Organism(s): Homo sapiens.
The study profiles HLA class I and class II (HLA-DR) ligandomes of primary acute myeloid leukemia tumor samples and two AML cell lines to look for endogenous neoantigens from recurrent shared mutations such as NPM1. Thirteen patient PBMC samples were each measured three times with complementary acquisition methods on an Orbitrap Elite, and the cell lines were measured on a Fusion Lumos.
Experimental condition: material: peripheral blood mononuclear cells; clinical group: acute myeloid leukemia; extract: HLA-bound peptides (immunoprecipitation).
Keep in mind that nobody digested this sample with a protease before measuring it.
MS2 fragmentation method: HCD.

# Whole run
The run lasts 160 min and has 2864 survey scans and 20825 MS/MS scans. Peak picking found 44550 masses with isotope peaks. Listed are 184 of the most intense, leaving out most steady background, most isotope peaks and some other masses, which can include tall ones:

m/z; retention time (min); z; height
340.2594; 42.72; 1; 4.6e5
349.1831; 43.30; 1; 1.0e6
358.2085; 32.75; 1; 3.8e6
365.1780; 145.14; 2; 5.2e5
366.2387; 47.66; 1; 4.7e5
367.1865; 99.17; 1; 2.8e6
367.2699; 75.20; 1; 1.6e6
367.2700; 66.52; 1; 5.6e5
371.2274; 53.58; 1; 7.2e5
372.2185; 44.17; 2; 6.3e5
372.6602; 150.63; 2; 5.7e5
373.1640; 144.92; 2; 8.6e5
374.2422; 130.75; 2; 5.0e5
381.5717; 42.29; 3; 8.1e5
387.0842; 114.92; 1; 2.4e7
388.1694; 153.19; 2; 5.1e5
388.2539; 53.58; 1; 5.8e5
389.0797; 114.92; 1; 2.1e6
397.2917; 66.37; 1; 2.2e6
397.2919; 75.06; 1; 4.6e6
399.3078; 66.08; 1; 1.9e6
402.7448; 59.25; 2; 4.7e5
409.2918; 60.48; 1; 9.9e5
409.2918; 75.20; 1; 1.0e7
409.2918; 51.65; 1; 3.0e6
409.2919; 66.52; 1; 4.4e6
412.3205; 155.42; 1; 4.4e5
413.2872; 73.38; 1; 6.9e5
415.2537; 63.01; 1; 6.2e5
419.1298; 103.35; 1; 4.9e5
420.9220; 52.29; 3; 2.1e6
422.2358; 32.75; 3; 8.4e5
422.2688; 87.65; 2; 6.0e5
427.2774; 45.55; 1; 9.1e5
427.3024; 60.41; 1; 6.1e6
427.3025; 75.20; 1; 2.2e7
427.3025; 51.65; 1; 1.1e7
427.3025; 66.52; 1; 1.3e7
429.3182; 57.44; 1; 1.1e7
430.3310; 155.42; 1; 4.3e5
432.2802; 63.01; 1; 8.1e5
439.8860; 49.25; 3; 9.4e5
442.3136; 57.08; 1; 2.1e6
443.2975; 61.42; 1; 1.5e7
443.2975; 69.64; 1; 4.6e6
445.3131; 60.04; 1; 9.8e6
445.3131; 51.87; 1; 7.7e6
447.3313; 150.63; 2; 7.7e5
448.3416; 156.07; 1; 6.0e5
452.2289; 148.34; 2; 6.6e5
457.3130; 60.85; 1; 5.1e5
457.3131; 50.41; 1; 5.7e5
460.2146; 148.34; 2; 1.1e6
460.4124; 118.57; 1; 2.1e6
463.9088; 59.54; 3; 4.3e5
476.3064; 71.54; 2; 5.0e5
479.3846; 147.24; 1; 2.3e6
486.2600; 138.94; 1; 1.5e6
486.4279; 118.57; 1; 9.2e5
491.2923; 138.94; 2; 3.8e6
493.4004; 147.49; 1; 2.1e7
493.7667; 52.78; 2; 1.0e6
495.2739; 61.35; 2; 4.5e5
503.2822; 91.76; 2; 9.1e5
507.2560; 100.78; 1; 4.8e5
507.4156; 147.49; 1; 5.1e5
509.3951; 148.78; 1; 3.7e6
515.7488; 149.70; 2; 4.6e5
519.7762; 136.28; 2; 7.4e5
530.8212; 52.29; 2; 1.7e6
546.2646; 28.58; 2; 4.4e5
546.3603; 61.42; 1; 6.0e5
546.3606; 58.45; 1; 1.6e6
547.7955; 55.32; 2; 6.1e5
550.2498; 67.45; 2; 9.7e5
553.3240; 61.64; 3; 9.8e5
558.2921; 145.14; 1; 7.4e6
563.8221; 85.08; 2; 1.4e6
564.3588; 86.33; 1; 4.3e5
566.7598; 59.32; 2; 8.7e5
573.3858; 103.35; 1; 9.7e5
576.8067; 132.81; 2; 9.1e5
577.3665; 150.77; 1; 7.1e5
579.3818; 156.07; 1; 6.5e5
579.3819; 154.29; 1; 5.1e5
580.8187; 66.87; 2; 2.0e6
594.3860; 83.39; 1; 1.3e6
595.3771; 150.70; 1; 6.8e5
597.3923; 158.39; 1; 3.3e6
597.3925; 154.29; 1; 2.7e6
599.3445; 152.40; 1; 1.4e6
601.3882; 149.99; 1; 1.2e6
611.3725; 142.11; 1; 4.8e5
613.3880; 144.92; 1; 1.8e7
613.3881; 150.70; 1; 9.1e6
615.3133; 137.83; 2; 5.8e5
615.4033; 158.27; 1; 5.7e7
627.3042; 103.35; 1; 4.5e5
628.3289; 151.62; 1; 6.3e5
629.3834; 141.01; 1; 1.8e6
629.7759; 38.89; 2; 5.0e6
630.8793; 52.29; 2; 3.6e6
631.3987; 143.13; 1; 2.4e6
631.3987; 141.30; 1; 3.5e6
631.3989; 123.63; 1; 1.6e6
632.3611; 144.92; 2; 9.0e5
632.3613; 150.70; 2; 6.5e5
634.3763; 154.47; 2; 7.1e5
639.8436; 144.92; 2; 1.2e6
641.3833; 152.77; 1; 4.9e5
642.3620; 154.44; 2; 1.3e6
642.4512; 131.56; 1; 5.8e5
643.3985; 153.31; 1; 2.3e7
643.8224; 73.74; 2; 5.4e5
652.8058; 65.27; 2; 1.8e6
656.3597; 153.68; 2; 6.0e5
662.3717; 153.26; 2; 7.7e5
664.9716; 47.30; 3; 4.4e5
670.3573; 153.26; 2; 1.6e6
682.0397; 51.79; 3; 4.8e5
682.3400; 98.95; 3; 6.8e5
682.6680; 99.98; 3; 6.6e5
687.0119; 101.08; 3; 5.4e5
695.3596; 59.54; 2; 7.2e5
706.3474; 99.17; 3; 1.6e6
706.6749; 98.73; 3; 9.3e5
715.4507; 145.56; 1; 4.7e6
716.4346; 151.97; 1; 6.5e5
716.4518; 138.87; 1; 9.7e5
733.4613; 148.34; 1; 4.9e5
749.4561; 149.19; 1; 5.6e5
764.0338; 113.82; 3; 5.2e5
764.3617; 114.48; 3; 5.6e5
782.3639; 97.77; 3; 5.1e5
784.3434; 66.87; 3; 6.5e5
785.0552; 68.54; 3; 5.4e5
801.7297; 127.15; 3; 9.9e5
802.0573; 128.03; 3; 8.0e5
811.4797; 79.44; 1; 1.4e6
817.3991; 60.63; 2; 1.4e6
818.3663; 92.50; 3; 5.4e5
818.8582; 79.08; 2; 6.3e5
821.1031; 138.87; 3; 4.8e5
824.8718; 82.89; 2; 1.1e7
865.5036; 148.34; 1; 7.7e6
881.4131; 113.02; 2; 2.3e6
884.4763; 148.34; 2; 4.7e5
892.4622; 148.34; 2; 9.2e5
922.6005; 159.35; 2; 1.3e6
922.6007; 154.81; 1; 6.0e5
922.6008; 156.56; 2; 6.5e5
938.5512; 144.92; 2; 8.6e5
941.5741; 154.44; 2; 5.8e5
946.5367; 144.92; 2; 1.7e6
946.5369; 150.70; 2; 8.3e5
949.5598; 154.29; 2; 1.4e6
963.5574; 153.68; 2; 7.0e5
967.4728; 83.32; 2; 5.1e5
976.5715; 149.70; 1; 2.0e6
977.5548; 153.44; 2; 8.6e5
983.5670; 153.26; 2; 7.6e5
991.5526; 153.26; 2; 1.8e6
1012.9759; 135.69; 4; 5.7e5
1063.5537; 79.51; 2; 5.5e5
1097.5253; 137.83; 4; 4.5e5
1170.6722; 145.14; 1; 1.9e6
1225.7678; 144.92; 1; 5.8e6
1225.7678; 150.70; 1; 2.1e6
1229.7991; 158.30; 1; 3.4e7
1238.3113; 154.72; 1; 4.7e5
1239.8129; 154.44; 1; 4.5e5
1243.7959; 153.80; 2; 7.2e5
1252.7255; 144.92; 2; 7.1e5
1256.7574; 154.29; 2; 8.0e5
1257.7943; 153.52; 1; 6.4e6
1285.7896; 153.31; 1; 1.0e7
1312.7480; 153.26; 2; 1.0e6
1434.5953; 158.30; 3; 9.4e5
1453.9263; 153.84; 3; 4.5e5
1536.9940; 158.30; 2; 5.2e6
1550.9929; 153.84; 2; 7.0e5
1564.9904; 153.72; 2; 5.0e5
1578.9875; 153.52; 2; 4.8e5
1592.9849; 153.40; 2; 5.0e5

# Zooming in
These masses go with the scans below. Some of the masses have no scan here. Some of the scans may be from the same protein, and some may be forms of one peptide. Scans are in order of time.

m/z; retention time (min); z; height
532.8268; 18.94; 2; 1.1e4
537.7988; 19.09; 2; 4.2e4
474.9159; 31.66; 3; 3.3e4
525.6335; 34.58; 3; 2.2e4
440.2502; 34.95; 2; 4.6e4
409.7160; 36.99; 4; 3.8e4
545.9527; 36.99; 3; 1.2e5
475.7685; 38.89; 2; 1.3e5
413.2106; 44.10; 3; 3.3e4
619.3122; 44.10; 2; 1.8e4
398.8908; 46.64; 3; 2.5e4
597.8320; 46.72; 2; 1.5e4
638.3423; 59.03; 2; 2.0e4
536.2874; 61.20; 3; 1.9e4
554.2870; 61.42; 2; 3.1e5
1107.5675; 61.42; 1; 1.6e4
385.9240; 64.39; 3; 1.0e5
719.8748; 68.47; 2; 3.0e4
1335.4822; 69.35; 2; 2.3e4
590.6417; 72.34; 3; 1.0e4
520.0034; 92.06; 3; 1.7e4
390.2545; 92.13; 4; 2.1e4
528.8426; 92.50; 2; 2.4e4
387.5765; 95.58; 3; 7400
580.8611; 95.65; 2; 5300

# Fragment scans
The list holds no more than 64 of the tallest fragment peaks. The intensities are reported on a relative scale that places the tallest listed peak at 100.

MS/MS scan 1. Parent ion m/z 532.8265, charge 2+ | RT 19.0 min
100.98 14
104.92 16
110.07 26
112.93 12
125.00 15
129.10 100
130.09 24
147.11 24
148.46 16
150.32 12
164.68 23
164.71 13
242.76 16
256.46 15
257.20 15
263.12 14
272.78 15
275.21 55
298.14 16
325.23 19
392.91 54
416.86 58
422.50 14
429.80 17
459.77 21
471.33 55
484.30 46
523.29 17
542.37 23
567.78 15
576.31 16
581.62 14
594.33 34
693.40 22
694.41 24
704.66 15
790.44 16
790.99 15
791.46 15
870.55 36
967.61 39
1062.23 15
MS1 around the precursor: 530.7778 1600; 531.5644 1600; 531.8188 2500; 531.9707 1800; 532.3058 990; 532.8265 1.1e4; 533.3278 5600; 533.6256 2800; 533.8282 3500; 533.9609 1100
First choice: PPAEKAPVKK
Estimated confidence: near certain, 99%
Protein: Histone H1.2 (H1-2, P16403)
Annotation:
  129.10 y1-H2O
  130.09 y1-NH3
  147.11 y1
  275.21 y2
  298.14 int. PAE
  325.23 int. PVK
  459.77 b9(2+)
  471.33 y4
  484.30 y9(2+)
  523.29 b5
  542.37 y5
  576.31 b6-H2O
  594.33 b6
  790.44 b8
  870.55 y8
  967.61 y9

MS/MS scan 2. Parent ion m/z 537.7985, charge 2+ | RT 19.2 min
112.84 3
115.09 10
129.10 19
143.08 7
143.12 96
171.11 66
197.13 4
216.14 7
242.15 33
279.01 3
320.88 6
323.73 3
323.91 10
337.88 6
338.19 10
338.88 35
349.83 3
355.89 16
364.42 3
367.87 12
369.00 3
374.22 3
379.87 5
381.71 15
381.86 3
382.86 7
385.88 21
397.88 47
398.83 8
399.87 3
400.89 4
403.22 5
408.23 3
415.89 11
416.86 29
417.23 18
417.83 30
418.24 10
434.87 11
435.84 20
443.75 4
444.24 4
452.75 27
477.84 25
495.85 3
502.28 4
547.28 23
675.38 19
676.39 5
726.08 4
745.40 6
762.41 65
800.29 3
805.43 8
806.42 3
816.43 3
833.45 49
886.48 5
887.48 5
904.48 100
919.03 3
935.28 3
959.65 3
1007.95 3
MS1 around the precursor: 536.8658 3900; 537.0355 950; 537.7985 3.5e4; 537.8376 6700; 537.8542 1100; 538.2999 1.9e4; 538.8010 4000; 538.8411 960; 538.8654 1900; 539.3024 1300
First choice: AVAASKERSGV
Estimated confidence: near certain, 99%
Protein: Histone H1.2 (H1-2, P16403) (or a close relative)
Annotation:
  115.09 int. AA-CO
  143.08 int. AA
  143.12 a2
  171.11 b2
  216.14 int. SK
  242.15 b3
  338.19 y6(2+)
  381.71 y7(2+)
  408.23 y8-H2O(2+)
  417.23 y8(2+)
  418.24 y4
  452.75 y9(2+)
  502.28 y10(2+)
  547.28 y5
  675.38 y6
  762.41 y7
  833.45 y8
  904.48 y9

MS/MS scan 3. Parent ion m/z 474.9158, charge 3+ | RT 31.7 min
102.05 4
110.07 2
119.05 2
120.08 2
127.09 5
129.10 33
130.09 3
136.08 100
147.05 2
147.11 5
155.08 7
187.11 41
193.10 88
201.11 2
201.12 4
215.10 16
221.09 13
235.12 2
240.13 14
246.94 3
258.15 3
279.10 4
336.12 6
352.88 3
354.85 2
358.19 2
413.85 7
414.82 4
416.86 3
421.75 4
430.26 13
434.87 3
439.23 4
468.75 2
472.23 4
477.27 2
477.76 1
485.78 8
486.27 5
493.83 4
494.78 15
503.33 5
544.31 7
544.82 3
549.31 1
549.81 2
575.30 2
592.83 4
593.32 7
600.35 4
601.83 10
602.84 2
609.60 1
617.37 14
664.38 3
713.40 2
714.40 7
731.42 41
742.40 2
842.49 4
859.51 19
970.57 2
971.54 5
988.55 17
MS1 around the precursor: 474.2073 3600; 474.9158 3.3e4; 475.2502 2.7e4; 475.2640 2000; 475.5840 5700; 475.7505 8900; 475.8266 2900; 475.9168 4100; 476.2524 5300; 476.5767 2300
First choice: GYDVEKNNSRIK
Estimated confidence: near certain, 99%
Protein: Histone H1.2 (H1-2, P16403) (or a close relative)
Annotation:
  102.05 immonium E
  129.10 y1-H2O
  130.09 y1-NH3
  136.08 immonium Y
  147.11 y1
  187.11 int. DV-CO
  193.10 a2
  215.10 int. DV
  221.09 b2
  240.13 int. EK-H2O
  258.15 int. EK
  279.10 int. YD
  336.12 b3
  421.75 y7-NH3(2+)
  430.26 y7(2+)
  485.78 y8-H2O(2+)
  486.27 y8-NH3(2+)
  494.78 y8(2+)
  503.33 y4
  544.31 y9(2+)
  593.32 y10-NH3(2+)
  600.35 y5-NH3
  601.83 y10(2+)
  617.37 y5
  713.40 y6-H2O
  731.42 y6
  842.49 y7-NH3
  859.51 y7
  988.55 y8

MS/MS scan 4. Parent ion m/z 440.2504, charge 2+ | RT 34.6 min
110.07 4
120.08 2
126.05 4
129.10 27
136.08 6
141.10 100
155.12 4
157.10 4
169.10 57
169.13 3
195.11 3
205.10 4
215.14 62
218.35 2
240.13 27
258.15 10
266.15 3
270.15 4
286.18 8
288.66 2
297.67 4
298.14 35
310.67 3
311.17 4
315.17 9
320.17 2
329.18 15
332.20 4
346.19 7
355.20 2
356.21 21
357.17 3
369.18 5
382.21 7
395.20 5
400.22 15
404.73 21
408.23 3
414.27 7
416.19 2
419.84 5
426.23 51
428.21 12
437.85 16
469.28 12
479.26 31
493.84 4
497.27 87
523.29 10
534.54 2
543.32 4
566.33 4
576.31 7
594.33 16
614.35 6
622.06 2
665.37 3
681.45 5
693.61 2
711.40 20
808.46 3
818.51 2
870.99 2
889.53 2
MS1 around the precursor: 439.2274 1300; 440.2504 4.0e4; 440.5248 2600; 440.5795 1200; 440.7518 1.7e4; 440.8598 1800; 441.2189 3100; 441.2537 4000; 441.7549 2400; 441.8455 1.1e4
First choice: APPAEKAPV
Estimated confidence: near certain, 99%
Protein: Histone H1.2 (H1-2, P16403)
Annotation:
  141.10 a2
  169.10 b2
  195.11 int. PP
  215.14 y2
  240.13 int. EK-H2O
  258.15 int. EK
  266.15 b3
  286.18 y3
  288.66 b6-H2O(2+)
  297.67 b6(2+)
  298.14 int. PAE
  311.17 int. AEK-H2O
  329.18 int. AEK
  356.21 y7(2+)
  395.20 int. PPAE
  400.22 int. AEKA
  404.73 y8(2+)
  414.27 y4
  426.23 int. PAEK
  497.27 int. PAEKA
  523.29 int. PPAEK
  543.32 y5
  566.33 a6
  576.31 b6-H2O
  594.33 b6
  614.35 y6
  711.40 y7
  808.46 y8

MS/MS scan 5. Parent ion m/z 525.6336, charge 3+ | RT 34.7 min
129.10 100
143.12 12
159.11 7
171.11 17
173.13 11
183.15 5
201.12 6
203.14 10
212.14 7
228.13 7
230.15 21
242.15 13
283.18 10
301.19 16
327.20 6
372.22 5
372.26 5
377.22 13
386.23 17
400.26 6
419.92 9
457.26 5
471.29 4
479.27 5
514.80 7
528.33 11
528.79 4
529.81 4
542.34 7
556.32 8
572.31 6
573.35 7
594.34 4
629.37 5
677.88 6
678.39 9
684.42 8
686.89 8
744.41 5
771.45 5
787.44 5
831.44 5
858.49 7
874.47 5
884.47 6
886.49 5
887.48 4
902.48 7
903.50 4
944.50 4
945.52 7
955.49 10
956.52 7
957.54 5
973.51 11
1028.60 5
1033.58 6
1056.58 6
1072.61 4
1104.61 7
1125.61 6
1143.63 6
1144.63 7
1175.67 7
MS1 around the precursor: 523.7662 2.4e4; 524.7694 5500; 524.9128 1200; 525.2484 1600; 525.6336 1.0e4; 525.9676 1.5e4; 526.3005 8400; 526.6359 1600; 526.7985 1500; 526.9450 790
First choice: TKAVAASKERSGVSLA
Estimated confidence: near certain, 99%
Protein: Histone H1.2 (H1-2, P16403) (or a close relative)
Annotation:
  203.14 y2
  212.14 b2-H2O
  230.15 b2
  242.15 int. AVA
  283.18 b3-H2O
  301.19 b3
  372.26 a4
  400.26 b4
  471.29 b5
  542.34 b6
  556.32 b11-H2O(2+)
  629.37 b7
  677.88 b14-H2O(2+)
  678.39 b14-NH3(2+)
  686.89 b14(2+)
  886.49 b9
  1033.58 y10
  1104.61 y11
  1175.67 y12

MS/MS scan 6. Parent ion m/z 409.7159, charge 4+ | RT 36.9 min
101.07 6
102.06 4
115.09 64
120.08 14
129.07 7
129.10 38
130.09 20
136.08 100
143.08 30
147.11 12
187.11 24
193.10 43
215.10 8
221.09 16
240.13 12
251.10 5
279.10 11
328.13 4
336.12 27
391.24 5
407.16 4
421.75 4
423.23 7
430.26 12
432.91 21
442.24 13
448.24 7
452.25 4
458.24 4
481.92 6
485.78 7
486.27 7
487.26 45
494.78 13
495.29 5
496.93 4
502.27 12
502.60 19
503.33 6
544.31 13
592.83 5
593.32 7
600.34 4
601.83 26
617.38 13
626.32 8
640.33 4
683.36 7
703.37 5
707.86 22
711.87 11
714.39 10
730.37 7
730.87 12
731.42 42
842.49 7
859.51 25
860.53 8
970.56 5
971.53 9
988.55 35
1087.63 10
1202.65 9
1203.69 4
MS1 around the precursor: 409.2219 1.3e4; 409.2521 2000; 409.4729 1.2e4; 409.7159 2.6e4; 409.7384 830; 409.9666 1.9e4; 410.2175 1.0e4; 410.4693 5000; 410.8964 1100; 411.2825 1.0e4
Against scan 3, this peptide measures about 213.11 Da heavier. Shared peaks include that scan's y5, y6, y7, y7(2+), y8, y8(2+), y9(2+) and y10(2+).
First choice: AAAGYDVEKNNSRIK
Estimated confidence: near certain, 99%
Protein: Histone H1.2 (H1-2, P16403) (or a close relative)
Annotation:
  101.07 int. AG-CO
  102.06 immonium E
  115.09 a2
  129.07 int. AG
  129.10 y1-H2O
  130.09 y1-NH3
  136.08 immonium Y
  143.08 b2
  147.11 y1
  187.11 int. DV-CO
  193.10 int. GY-CO
  215.10 int. DV
  221.09 int. GY
  251.10 int. YD-CO
  279.10 int. YD
  336.12 int. GYD
  407.16 int. AGYD
  421.75 y7-NH3(2+)
  430.26 y7(2+)
  485.78 y8-H2O(2+)
  486.27 y8-NH3(2+)
  494.78 y8(2+)
  503.33 y4
  544.31 y9(2+)
  592.83 y10-H2O(2+)
  593.32 y10-NH3(2+)
  601.83 y10(2+)
  617.38 y5
  683.36 y11(2+)
  711.87 y12(2+)
  714.39 y6-NH3
  731.42 y6
  842.49 y7-NH3
  859.51 y7
  971.53 y8-NH3
  988.55 y8
  1087.63 y9
  1202.65 y10

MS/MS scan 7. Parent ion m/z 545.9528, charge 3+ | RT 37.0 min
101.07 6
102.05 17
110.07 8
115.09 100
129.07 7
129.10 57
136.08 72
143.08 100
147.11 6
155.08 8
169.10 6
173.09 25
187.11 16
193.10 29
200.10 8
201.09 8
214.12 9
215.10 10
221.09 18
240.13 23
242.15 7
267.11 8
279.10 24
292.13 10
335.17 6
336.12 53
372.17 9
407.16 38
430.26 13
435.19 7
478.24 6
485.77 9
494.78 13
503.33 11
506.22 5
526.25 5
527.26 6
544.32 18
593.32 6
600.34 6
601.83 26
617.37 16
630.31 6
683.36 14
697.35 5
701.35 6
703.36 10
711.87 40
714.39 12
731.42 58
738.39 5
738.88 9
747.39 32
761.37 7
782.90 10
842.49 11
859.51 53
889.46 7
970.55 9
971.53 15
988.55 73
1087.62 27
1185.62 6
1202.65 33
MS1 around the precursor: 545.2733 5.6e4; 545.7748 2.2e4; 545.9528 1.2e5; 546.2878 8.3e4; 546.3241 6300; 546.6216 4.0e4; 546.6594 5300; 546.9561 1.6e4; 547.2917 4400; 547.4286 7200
Same neutral mass as scan 6, at another charge and at about the same time. The peaks in common include scan 6's y8, y8(2+), y9, y9(2+), y10, y10(2+), y11(2+) and y12(2+).
First choice: AAAGYDVEKNNSRIK
Estimated confidence: near certain, 99%
Protein: Histone H1.2 (H1-2, P16403) (or a close relative)
Annotation:
  101.07 int. AG-CO
  102.05 immonium E
  115.09 a2
  129.07 int. AG
  129.10 y1-H2O
  136.08 immonium Y
  143.08 b2
  147.11 y1
  187.11 int. DV-CO
  193.10 int. GY-CO
  200.10 int. AAG
  214.12 b3
  215.10 int. DV
  221.09 int. GY
  279.10 int. YD
  292.13 int. AGY
  336.12 int. GYD
  407.16 int. AGYD
  430.26 y7(2+)
  435.19 int. GYDV
  485.77 y8-H2O(2+)
  494.78 y8(2+)
  503.33 y4
  544.32 y9(2+)
  593.32 y10-NH3(2+)
  601.83 y10(2+)
  617.37 y5
  683.36 y11(2+)
  703.36 y12-NH3(2+)
  711.87 y12(2+)
  714.39 y6-NH3
  731.42 y6
  738.39 y13-H2O(2+)
  738.88 y13-NH3(2+)
  747.39 y13(2+)
  782.90 y14(2+)
  842.49 y7-NH3
  859.51 y7
  970.55 y8-H2O
  971.53 y8-NH3
  988.55 y8
  1087.62 y9
  1185.62 y10-NH3
  1202.65 y10

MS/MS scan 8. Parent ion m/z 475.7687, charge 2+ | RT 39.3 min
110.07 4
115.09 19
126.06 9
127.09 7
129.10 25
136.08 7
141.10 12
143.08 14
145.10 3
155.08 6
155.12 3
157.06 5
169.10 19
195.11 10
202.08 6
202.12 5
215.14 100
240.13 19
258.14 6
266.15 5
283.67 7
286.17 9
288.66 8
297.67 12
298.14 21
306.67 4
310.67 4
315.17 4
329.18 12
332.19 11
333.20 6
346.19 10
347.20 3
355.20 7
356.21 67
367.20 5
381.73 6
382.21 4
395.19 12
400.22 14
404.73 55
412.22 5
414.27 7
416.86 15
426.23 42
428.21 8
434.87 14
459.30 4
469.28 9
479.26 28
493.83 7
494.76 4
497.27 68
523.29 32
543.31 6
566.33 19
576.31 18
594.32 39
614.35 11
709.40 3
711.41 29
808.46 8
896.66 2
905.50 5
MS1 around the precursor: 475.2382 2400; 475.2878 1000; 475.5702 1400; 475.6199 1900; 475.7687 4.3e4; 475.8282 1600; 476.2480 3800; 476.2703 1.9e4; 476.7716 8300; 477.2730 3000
Relative to scan 4, the neutral mass is about 71.04 Da heavier. Shared peaks include that scan's y3, y4, y5, y6, y7, y7(2+), y8 and y8(2+). Shifted by that mass: scan 4's b2 to 240.13 (b3 here).
First choice: AAPPAEKAPV
Estimated confidence: near certain, 99%
Protein: Histone H1.2 (H1-2, P16403)
Annotation:
  115.09 a2
  143.08 b2
  215.14 y2
  240.13 b3
  266.15 int. APP
  286.17 y3
  298.14 int. PAE
  329.18 int. AEK
  347.20 y7-H2O(2+)
  356.21 y7(2+)
  395.19 int. PPAE
  400.22 int. AEKA
  404.73 y8(2+)
  414.27 y4
  426.23 int. PAEK
  497.27 int. PAEKA
  523.29 int. PPAEK
  543.31 y5
  594.32 int. PPAEKA
  614.35 y6
  711.41 y7
  808.46 y8

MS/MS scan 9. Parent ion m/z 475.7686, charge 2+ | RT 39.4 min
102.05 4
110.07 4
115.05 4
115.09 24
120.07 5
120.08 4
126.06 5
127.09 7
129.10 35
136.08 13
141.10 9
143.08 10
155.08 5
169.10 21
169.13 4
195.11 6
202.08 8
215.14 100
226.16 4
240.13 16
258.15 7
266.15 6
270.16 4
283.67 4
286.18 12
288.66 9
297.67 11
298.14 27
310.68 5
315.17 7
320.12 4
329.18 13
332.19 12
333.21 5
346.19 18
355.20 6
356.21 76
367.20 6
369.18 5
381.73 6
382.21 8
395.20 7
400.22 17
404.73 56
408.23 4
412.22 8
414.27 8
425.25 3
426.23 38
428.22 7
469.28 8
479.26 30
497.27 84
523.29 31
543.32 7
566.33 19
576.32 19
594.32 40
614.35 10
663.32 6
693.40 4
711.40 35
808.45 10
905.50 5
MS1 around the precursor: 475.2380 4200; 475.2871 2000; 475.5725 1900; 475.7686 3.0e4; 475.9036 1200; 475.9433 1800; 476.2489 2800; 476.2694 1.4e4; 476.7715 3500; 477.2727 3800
Same precursor as scan 8 and at about the same time. Recurring here: that scan's y3, y4, y5, y6, y7, y7(2+), y8 and y8(2+).
First choice: AAPPAEKAPV
Estimated confidence: near certain, 99%
Protein: Histone H1.2 (H1-2, P16403)
Annotation:
  102.05 immonium E
  115.09 a2
  143.08 b2
  215.14 y2
  240.13 b3
  266.15 int. APP
  286.18 y3
  298.14 int. PAE
  329.18 int. AEK
  356.21 y7(2+)
  395.20 int. PPAE
  400.22 int. AEKA
  404.73 y8(2+)
  408.23 b5
  414.27 y4
  426.23 int. PAEK
  497.27 int. PAEKA
  523.29 int. PPAEK
  543.32 y5
  594.32 int. PPAEKA
  614.35 y6
  693.40 y7-H2O
  711.40 y7
  808.45 y8

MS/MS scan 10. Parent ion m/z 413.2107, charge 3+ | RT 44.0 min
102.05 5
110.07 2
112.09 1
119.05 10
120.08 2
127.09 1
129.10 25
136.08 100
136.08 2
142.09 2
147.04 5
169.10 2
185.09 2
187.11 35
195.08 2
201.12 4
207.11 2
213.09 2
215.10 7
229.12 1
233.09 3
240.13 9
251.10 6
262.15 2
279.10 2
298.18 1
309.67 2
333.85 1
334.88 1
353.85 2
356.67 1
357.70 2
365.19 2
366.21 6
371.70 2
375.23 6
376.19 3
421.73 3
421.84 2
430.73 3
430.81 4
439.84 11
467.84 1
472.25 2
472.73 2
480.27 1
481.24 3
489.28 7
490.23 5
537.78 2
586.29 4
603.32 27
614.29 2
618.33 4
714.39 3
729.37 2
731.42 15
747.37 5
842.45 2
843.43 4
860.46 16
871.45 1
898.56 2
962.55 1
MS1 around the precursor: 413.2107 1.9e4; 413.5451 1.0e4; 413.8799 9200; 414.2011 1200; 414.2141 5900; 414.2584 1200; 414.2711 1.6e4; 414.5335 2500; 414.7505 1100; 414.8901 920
First choice: YDVEKNNSRI
Estimated confidence: near certain, 99%
Protein: Histone H1.2 (H1-2, P16403) (or a close relative)
Annotation:
  102.05 immonium E
  112.09 immonium R-NH3
  136.08 immonium Y
  187.11 int. DV-CO
  201.12 int. VE-CO
  215.10 int. DV
  229.12 int. VE
  251.10 a2
  279.10 b2
  357.70 y6-NH3(2+)
  366.21 y6(2+)
  375.23 y3
  421.73 y7-H2O(2+)
  430.73 y7(2+)
  472.25 y4-NH3
  480.27 y8(2+)
  489.28 y4
  537.78 y9(2+)
  586.29 y5-NH3
  603.32 y5
  714.39 y6-NH3
  731.42 y6
  842.45 y7-H2O
  843.43 y7-NH3
  860.46 y7

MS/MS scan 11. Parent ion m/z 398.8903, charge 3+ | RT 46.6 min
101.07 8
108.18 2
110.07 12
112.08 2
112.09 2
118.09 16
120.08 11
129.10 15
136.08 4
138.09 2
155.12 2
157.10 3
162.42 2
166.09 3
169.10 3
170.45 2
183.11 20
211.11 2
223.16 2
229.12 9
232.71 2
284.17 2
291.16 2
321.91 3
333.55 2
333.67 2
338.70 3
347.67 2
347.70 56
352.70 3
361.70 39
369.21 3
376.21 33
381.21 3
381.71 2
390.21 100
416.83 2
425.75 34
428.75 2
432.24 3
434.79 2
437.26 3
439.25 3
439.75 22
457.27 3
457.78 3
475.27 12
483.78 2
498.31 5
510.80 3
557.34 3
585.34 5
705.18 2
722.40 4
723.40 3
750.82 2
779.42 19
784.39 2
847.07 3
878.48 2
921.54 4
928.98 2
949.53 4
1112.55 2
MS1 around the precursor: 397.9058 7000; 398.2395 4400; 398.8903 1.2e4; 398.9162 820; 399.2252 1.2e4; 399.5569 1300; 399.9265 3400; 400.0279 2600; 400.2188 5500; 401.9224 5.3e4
First choice: ILRDSHGVAQV
Estimated confidence: near certain, 99%
Protein: Small ribosomal subunit protein uS15 (RPS13, P62277)
Annotation:
  101.07 immonium Q
  110.07 immonium H
  112.09 immonium R-NH3
  118.09 y1
  129.10 int. GV-CO
  157.10 int. GV
  229.12 y2-NH3
  284.17 b5-H2O(2+)
  352.70 b6-H2O(2+)
  361.70 b6(2+)
  381.21 b7-H2O(2+)
  381.71 b7-NH3(2+)
  390.21 b7(2+)
  439.75 b8(2+)
  475.27 b9(2+)
  498.31 b4
  557.34 a5
  585.34 b5
  722.40 b6
  779.42 b7
  878.48 b8
  921.54 a9
  949.53 b9

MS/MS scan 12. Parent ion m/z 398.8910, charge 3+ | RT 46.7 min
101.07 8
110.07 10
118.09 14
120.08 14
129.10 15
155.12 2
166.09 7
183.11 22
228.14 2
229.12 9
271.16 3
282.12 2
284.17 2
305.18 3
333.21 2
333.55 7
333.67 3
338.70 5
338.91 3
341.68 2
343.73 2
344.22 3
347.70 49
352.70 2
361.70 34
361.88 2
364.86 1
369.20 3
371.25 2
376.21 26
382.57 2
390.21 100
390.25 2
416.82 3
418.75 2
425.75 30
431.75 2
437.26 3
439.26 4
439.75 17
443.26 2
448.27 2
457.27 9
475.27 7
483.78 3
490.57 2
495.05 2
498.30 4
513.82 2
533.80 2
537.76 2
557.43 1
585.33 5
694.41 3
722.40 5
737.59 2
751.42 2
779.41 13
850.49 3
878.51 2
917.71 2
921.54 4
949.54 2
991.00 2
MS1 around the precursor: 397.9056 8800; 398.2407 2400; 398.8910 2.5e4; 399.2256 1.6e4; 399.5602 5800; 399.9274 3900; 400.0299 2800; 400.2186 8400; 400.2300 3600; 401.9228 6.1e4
Same precursor as scan 11 and at about the same time. Recurring here: scan 11's b5, b6, b6(2+), b7, b7(2+), b8(2+), b9(2+) and y1.
First choice: ILRDSHGVAQV
Estimated confidence: near certain, 99%
Protein: Small ribosomal subunit protein uS15 (RPS13, P62277)
Annotation:
  101.07 immonium Q
  110.07 immonium H
  118.09 y1
  228.14 y2-H2O
  229.12 y2-NH3
  282.12 int. SHG
  284.17 b5-H2O(2+)
  352.70 b6-H2O(2+)
  361.70 b6(2+)
  390.21 b7(2+)
  439.75 b8(2+)
  475.27 b9(2+)
  498.30 b4
  585.33 b5
  694.41 a6
  722.40 b6
  751.42 a7
  779.41 b7

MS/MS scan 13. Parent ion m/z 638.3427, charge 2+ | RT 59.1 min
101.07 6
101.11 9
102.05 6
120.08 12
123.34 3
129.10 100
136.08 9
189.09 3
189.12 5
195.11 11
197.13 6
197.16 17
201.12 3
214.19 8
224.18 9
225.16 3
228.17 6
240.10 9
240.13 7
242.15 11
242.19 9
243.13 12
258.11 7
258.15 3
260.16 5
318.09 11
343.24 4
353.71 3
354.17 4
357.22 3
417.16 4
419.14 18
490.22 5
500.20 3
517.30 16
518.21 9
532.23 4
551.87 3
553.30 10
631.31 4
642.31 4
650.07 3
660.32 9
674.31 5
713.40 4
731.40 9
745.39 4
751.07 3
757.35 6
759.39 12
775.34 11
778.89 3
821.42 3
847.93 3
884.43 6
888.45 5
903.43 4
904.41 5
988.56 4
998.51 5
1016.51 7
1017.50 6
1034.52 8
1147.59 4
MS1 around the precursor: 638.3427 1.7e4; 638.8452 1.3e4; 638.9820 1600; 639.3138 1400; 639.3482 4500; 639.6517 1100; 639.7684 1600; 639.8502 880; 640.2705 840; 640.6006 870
First choice: KLTSDDVKEQI
Estimated confidence: near certain, 99%
Protein: Small ribosomal subunit protein uS15 (RPS13, P62277)
Annotation:
  101.07 immonium Q
  101.11 a1
  102.05 immonium E
  214.19 a2
  224.18 b2-H2O
  225.16 b2-NH3
  242.15 y2-H2O
  242.19 b2
  243.13 y2-NH3
  260.16 y2
  318.09 int. SDD
  343.24 b3
  357.22 int. VKE
  417.16 int. SDDV
  419.14 int. TSDD
  517.30 y4
  642.31 b6-H2O
  660.32 b6
  731.40 y6
  759.39 b7
  998.51 b9-H2O
  1034.52 y9
  1147.59 y10

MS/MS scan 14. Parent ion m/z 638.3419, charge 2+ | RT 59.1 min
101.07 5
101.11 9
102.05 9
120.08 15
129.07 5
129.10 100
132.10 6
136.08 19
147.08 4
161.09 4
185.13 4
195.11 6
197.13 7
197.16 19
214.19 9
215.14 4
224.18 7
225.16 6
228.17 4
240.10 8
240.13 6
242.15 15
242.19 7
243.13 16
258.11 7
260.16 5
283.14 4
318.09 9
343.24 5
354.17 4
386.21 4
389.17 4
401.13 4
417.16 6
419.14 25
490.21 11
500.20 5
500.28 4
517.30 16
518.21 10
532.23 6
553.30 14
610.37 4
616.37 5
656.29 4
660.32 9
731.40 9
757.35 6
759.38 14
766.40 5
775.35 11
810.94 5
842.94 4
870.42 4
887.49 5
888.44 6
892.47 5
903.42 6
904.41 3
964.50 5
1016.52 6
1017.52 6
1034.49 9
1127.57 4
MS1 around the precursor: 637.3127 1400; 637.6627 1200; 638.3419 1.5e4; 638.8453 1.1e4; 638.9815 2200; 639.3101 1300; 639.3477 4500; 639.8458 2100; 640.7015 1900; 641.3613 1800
The same precursor as scan 13 and at about the same time. The peaks in common include that scan's b2, b3, b6, b7, y2, y4 and y6.
First choice: KLTSDDVKEQI
Estimated confidence: near certain, 99%
Protein: Small ribosomal subunit protein uS15 (RPS13, P62277)
Annotation:
  101.07 immonium Q
  101.11 a1
  102.05 immonium E
  132.10 y1
  214.19 a2
  224.18 b2-H2O
  225.16 b2-NH3
  242.15 y2-H2O
  242.19 b2
  243.13 y2-NH3
  260.16 y2
  318.09 int. SDD
  343.24 b3
  386.21 int. KEQ
  417.16 int. SDDV
  419.14 int. TSDD
  500.28 y4-NH3
  517.30 y4
  616.37 y5
  660.32 b6
  731.40 y6
  759.38 b7
  887.49 b8
  1016.52 b9
  1017.52 b9 M+1
  1034.49 y9
  1127.57 b10-NH3

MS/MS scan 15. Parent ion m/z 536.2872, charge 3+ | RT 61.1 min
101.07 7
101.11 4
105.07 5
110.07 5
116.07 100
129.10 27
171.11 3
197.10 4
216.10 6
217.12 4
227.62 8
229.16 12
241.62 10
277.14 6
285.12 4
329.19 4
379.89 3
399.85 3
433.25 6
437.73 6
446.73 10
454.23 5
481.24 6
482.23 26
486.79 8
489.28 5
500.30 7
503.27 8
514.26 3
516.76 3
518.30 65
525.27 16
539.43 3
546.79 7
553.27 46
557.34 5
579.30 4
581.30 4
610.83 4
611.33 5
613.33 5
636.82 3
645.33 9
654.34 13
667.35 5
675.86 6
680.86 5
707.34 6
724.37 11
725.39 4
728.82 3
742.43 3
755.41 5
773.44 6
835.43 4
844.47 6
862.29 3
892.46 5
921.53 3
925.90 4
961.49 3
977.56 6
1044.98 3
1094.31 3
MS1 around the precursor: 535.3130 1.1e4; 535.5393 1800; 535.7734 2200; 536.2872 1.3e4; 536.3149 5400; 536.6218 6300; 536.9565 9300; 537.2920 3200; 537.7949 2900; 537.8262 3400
First choice: GRMHAPGKGLSQSALP
Estimated confidence: near certain, 99%
Protein: Small ribosomal subunit protein uS15 (RPS13, P62277)
Annotation:
  101.07 immonium Q
  101.11 immonium K
  110.07 immonium H
  116.07 y1
  171.11 int. GL
  197.10 b2-NH3
  216.10 int. SQ
  229.16 y2
  241.62 b4(2+)
  277.14 b5(2+)
  437.73 b9-H2O(2+)
  446.73 b9(2+)
  482.23 b4
  503.27 b10(2+)
  525.27 a5
  546.79 b11(2+)
  553.27 b5
  610.83 b12(2+)
  611.33 b12(2+) M+1
  645.33 b13-H2O(2+)
  654.34 b13(2+)
  680.86 b14-H2O(2+)
  707.34 b7
  835.43 b8
  892.46 b9

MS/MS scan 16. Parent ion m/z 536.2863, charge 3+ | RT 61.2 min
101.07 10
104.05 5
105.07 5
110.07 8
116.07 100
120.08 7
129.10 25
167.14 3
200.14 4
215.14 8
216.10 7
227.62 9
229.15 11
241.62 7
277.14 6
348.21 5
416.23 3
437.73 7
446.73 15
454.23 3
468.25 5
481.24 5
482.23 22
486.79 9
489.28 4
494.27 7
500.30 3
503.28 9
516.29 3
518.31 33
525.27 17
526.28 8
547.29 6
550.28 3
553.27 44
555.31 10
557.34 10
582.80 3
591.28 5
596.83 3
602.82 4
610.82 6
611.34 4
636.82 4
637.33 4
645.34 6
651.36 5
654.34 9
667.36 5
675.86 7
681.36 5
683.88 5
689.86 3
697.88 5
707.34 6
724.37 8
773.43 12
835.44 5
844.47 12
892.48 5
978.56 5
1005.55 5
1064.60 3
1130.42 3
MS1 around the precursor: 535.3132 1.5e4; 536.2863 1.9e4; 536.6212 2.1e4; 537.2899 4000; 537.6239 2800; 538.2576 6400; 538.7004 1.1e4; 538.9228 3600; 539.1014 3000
The same precursor as scan 15 and at about the same time. Shared peaks include scan 15's b7, b8, b9(2+), b10(2+), b12(2+), b13(2+), y1 and y2.
First choice: GRMHAPGKGLSQSALP
Estimated confidence: near certain, 99%
Protein: Small ribosomal subunit protein uS15 (RPS13, P62277)
Annotation:
  101.07 immonium Q
  104.05 immonium M
  110.07 immonium H
  116.07 y1
  216.10 int. SQ
  229.15 y2
  241.62 b4(2+)
  277.14 b5(2+)
  437.73 b9-H2O(2+)
  446.73 b9(2+)
  454.23 a4
  482.23 b4
  494.27 b10-H2O(2+)
  503.28 b10(2+)
  553.27 b5
  610.82 b12(2+)
  645.34 b13-H2O(2+)
  654.34 b13(2+)
  689.86 b14(2+)
  707.34 b7
  835.44 b8
  1005.55 b10

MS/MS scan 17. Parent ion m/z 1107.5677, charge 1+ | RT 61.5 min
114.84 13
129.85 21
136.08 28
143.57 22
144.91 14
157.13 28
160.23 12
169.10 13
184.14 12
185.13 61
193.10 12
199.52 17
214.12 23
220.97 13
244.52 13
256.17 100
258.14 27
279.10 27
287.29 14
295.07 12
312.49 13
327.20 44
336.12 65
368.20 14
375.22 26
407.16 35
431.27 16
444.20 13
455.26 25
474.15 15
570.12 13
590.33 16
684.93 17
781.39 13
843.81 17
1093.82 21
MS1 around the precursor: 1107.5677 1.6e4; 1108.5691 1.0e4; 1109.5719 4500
First choice: ALAAAGYDVEK
Estimated confidence: near certain, 98%
Protein: Histone H1.2 (H1-2, P16403) (or a close relative)
Annotation:
  136.08 immonium Y
  157.13 a2
  185.13 b2
  214.12 int. AAA
  256.17 b3
  258.14 y2-H2O
  327.20 b4
  336.12 int. GYD
  375.22 y3
  407.16 int. AGYD
  455.26 b6

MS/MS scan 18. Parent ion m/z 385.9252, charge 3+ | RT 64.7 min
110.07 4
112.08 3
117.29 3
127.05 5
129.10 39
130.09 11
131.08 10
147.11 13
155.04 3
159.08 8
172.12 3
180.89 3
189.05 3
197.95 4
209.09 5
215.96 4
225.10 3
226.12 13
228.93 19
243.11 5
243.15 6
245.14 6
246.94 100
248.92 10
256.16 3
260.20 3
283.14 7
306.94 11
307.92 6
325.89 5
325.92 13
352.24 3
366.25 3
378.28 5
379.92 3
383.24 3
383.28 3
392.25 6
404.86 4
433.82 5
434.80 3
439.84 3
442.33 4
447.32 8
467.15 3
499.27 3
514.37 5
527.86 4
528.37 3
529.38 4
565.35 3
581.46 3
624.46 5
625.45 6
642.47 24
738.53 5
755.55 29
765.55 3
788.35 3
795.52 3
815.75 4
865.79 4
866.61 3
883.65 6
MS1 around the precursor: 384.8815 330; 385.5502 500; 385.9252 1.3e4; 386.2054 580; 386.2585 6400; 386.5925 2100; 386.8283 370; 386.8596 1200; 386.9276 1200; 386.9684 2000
First choice: TGNKILRILK
Estimated confidence: near certain, 99%
Protein: Small ribosomal subunit protein uS15 (RPS13, P62277)
Annotation:
  129.10 y1-H2O
  130.09 y1-NH3
  131.08 a2
  147.11 y1
  159.08 b2
  260.20 y2
  352.24 y9(3+)
  378.28 y6(2+)
  379.92 precursor-H2O(3+)
  383.24 b7-H2O(2+)
  383.28 int. ILR
  392.25 b7(2+)
  433.82 y7-NH3(2+)
  442.33 y7(2+)
  527.86 y9(2+)
  529.38 y4
  625.45 y5-NH3
  642.47 y5
  738.53 y6-NH3
  755.55 y6
  866.61 y7-NH3
  883.65 y7

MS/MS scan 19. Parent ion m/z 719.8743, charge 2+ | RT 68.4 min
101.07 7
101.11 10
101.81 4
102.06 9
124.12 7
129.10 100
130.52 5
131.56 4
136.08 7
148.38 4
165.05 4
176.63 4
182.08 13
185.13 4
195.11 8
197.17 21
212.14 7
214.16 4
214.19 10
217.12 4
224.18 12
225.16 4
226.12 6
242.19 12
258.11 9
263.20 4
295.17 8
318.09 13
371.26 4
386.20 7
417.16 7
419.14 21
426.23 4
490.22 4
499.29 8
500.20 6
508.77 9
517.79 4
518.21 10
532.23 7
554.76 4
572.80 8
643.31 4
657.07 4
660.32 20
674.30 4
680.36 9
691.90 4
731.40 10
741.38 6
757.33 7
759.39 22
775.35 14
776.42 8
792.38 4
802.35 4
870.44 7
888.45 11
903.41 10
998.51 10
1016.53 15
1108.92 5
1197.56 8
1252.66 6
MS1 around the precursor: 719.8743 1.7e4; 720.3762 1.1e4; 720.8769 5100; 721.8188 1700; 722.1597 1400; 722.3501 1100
Relative to scan 13, the neutral mass is about 163.06 Da heavier. Recurring here: that scan's b2, b6 and b7. Shifted by that mass: that scan's y4 to 680.36 (y5 here), y9 to 1197.56 (y10 here).
First choice: KLTSDDVKEQIY
Estimated confidence: near certain, 99%
Protein: Small ribosomal subunit protein uS15 (RPS13, P62277)
Annotation:
  101.07 immonium Q
  101.11 a1
  102.06 immonium E
  136.08 immonium Y
  182.08 y1
  214.19 a2
  224.18 b2-H2O
  225.16 b2-NH3
  242.19 b2
  295.17 y2
  318.09 int. SDD
  386.20 int. KEQ
  417.16 int. SDDV
  419.14 int. TSDD
  499.29 int. KEQI
  508.77 b9(2+)
  572.80 b10(2+)
  660.32 b6
  680.36 y5
  731.40 a7
  741.38 b7-H2O
  759.39 b7
  998.51 b9-H2O
  1016.53 b9
  1197.56 y10

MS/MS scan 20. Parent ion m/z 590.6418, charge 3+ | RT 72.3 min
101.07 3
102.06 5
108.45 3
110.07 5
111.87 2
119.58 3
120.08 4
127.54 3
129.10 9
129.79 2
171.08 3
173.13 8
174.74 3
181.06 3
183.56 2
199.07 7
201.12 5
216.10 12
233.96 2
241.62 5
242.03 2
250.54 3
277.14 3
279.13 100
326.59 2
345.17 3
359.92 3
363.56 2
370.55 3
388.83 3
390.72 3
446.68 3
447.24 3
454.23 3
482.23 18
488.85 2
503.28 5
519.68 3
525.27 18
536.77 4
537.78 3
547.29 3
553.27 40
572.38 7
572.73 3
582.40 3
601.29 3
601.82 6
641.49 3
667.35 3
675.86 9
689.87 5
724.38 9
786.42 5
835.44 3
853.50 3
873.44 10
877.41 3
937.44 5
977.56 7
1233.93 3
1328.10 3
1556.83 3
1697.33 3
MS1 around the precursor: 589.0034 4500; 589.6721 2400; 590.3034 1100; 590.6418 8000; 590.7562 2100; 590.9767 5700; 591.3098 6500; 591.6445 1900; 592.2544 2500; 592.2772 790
Compared with scan 15, this peptide measures about 163.06 Da heavier. Recurring here: that scan's b4, b4(2+), b5, b5(2+), b8 and b10(2+). Shifted by that mass: that scan's y1 to 279.13 (y2 here).
First choice: GRMHAPGKGLSQSALPY
Estimated confidence: very likely, 90%
Protein: Small ribosomal subunit protein uS15 (RPS13, P62277)
Annotation:
  101.07 immonium Q
  110.07 immonium H
  173.13 int. LS-CO
  201.12 int. LS
  216.10 int. SQ
  241.62 b4(2+)
  277.14 b5(2+)
  279.13 y2
  345.17 b3
  482.23 b4
  503.28 b10(2+)
  525.27 a5
  537.78 b11-H2O(2+)
  553.27 b5
  601.82 b12-H2O(2+)
  786.42 b16-NH3(2+)
  835.44 b8

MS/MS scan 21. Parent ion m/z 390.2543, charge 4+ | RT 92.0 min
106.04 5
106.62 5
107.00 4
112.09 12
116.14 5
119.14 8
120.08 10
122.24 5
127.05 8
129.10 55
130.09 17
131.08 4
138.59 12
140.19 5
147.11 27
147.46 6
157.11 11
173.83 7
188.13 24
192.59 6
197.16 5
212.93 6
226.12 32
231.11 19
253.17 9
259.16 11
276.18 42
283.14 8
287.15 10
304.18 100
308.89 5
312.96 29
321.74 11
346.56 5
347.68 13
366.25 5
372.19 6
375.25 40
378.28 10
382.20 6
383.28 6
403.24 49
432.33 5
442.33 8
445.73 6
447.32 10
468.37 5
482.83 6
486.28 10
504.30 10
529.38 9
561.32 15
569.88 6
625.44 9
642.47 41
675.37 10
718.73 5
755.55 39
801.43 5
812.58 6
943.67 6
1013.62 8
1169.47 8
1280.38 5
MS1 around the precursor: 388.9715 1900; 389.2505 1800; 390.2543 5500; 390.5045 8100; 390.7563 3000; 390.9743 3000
Compared with scan 18, the neutral mass is about 402.23 Da heavier. Shared peaks include scan 18's y1, y4, y5, y6, y6(2+) and y7(2+). Moved by the same mass: that scan's b2 to 561.32 (b5 here).
First choice: RFVTGNKILRILK
Estimated confidence: near certain, 99%
Protein: Small ribosomal subunit protein uS15 (RPS13, P62277)
Annotation:
  112.09 immonium R-NH3
  120.08 immonium F
  129.10 y1-H2O
  130.09 y1-NH3
  147.11 y1
  276.18 a2
  287.15 b2-NH3
  304.18 b2
  321.74 y5(2+)
  375.25 a3
  378.28 y6(2+)
  383.28 int. ILR
  403.24 b3
  442.33 y7(2+)
  486.28 b4-H2O
  504.30 b4
  529.38 y4
  561.32 b5
  569.88 y10-NH3(2+)
  625.44 y5-NH3
  642.47 y5
  675.37 b6
  755.55 y6

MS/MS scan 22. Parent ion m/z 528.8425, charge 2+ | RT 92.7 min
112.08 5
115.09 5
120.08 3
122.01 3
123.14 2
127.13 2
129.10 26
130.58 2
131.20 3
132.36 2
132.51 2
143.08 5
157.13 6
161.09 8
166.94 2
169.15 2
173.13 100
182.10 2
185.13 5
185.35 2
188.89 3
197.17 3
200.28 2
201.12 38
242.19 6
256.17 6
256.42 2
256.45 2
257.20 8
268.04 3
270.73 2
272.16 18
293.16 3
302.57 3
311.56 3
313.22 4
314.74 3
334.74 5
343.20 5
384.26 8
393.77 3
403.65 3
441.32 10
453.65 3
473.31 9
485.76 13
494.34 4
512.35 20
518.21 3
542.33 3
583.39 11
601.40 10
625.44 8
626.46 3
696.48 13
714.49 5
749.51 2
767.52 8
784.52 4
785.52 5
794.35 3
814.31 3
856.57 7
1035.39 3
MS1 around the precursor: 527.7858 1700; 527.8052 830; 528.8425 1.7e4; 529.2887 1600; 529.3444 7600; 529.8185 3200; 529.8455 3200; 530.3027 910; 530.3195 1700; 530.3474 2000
First choice: SLAALKKALAA
Estimated confidence: near certain, 99%
Protein: Histone H1.2 (H1-2, P16403) (or a close relative)
Annotation:
  143.08 y2-H2O
  157.13 int. LA-CO
  161.09 y2
  173.13 a2
  185.13 int. LA
  201.12 b2
  242.19 int. LK
  256.17 y3-H2O
  257.20 int. KK
  272.16 b3
  313.22 int. ALK
  343.20 b4
  384.26 int. AALK
  441.32 int. ALKK
  473.31 y5
  601.40 y6
  714.49 y7
  785.52 y8
  856.57 y9

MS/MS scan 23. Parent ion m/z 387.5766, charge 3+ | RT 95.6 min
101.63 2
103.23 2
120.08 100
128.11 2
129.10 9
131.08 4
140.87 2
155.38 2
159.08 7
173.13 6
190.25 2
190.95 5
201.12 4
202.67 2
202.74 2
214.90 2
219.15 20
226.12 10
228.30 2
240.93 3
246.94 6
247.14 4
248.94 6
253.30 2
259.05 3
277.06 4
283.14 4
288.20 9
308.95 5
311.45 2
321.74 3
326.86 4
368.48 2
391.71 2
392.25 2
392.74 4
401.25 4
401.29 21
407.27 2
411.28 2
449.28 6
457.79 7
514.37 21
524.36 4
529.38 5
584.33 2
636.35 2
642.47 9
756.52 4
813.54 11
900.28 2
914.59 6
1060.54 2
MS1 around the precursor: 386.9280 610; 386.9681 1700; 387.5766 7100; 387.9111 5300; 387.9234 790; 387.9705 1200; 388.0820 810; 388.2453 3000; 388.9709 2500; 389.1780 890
First choice: FVTGNKILRI
Estimated confidence: near certain, 99%
Protein: Small ribosomal subunit protein uS15 (RPS13, P62277)
Annotation:
  120.08 immonium F
  131.08 int. TG-CO
  159.08 int. TG
  173.13 int. VT-CO
  201.12 int. VT
  219.15 a2
  247.14 b2
  288.20 y2
  321.74 y5(2+)
  401.29 y3
  407.27 y7(2+)
  449.28 y8-NH3(2+)
  457.79 y8(2+)
  514.37 y4
  642.47 y5
  756.52 y6
  813.54 y7
  914.59 y8

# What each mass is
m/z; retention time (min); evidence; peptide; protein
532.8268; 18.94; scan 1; PPAEKAPVKK; H1-2
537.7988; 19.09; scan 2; AVAASKERSGV; H1-2 (or a close relative)
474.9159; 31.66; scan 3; GYDVEKNNSRIK; H1-2 (or a close relative)
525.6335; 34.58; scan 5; TKAVAASKERSGVSLA; H1-2 (or a close relative)
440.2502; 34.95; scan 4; APPAEKAPV; H1-2
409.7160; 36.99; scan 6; AAAGYDVEKNNSRIK; H1-2 (or a close relative)
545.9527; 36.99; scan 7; AAAGYDVEKNNSRIK; H1-2 (or a close relative)
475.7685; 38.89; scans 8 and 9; AAPPAEKAPV; H1-2
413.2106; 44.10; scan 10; YDVEKNNSRI; H1-2 (or a close relative)
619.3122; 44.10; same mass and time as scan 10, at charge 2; YDVEKNNSRI; H1-2 (or a close relative)
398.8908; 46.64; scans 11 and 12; ILRDSHGVAQV; RPS13
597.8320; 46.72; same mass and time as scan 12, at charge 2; ILRDSHGVAQV; RPS13
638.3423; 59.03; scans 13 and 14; KLTSDDVKEQI; RPS13
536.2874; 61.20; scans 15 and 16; GRMHAPGKGLSQSALP; RPS13
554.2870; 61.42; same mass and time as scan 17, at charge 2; ALAAAGYDVEK; H1-2 (or a close relative)
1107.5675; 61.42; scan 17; ALAAAGYDVEK; H1-2 (or a close relative)
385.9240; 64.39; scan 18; TGNKILRILK; RPS13
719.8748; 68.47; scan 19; KLTSDDVKEQIY; RPS13
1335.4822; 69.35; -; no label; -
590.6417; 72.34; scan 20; GRMHAPGKGLSQSALPY; RPS13
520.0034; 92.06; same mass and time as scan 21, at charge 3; RFVTGNKILRILK; RPS13
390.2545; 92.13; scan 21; RFVTGNKILRILK; RPS13
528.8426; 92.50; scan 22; SLAALKKALAA; H1-2 (or a close relative)
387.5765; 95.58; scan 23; FVTGNKILRI; RPS13
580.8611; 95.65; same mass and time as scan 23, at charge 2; FVTGNKILRI; RPS13

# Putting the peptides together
- Scans 1, 2, 3, 4, 5, 6, 7, 8, 9, 10, 17 and 22: 10 peptides of Histone H1.2 (H1-2, P16403). These scans cover residues 11-22 and 45-81 of its 213 residues. 7 of the peptides could also come from a close relative.
- Scans 11, 12, 13, 14, 15, 16, 18, 19, 20, 21 and 23: 8 peptides of Small ribosomal subunit protein uS15 (RPS13, P62277). These scans cover residues 2-18, 27-38 and 53-76 of its 151 residues.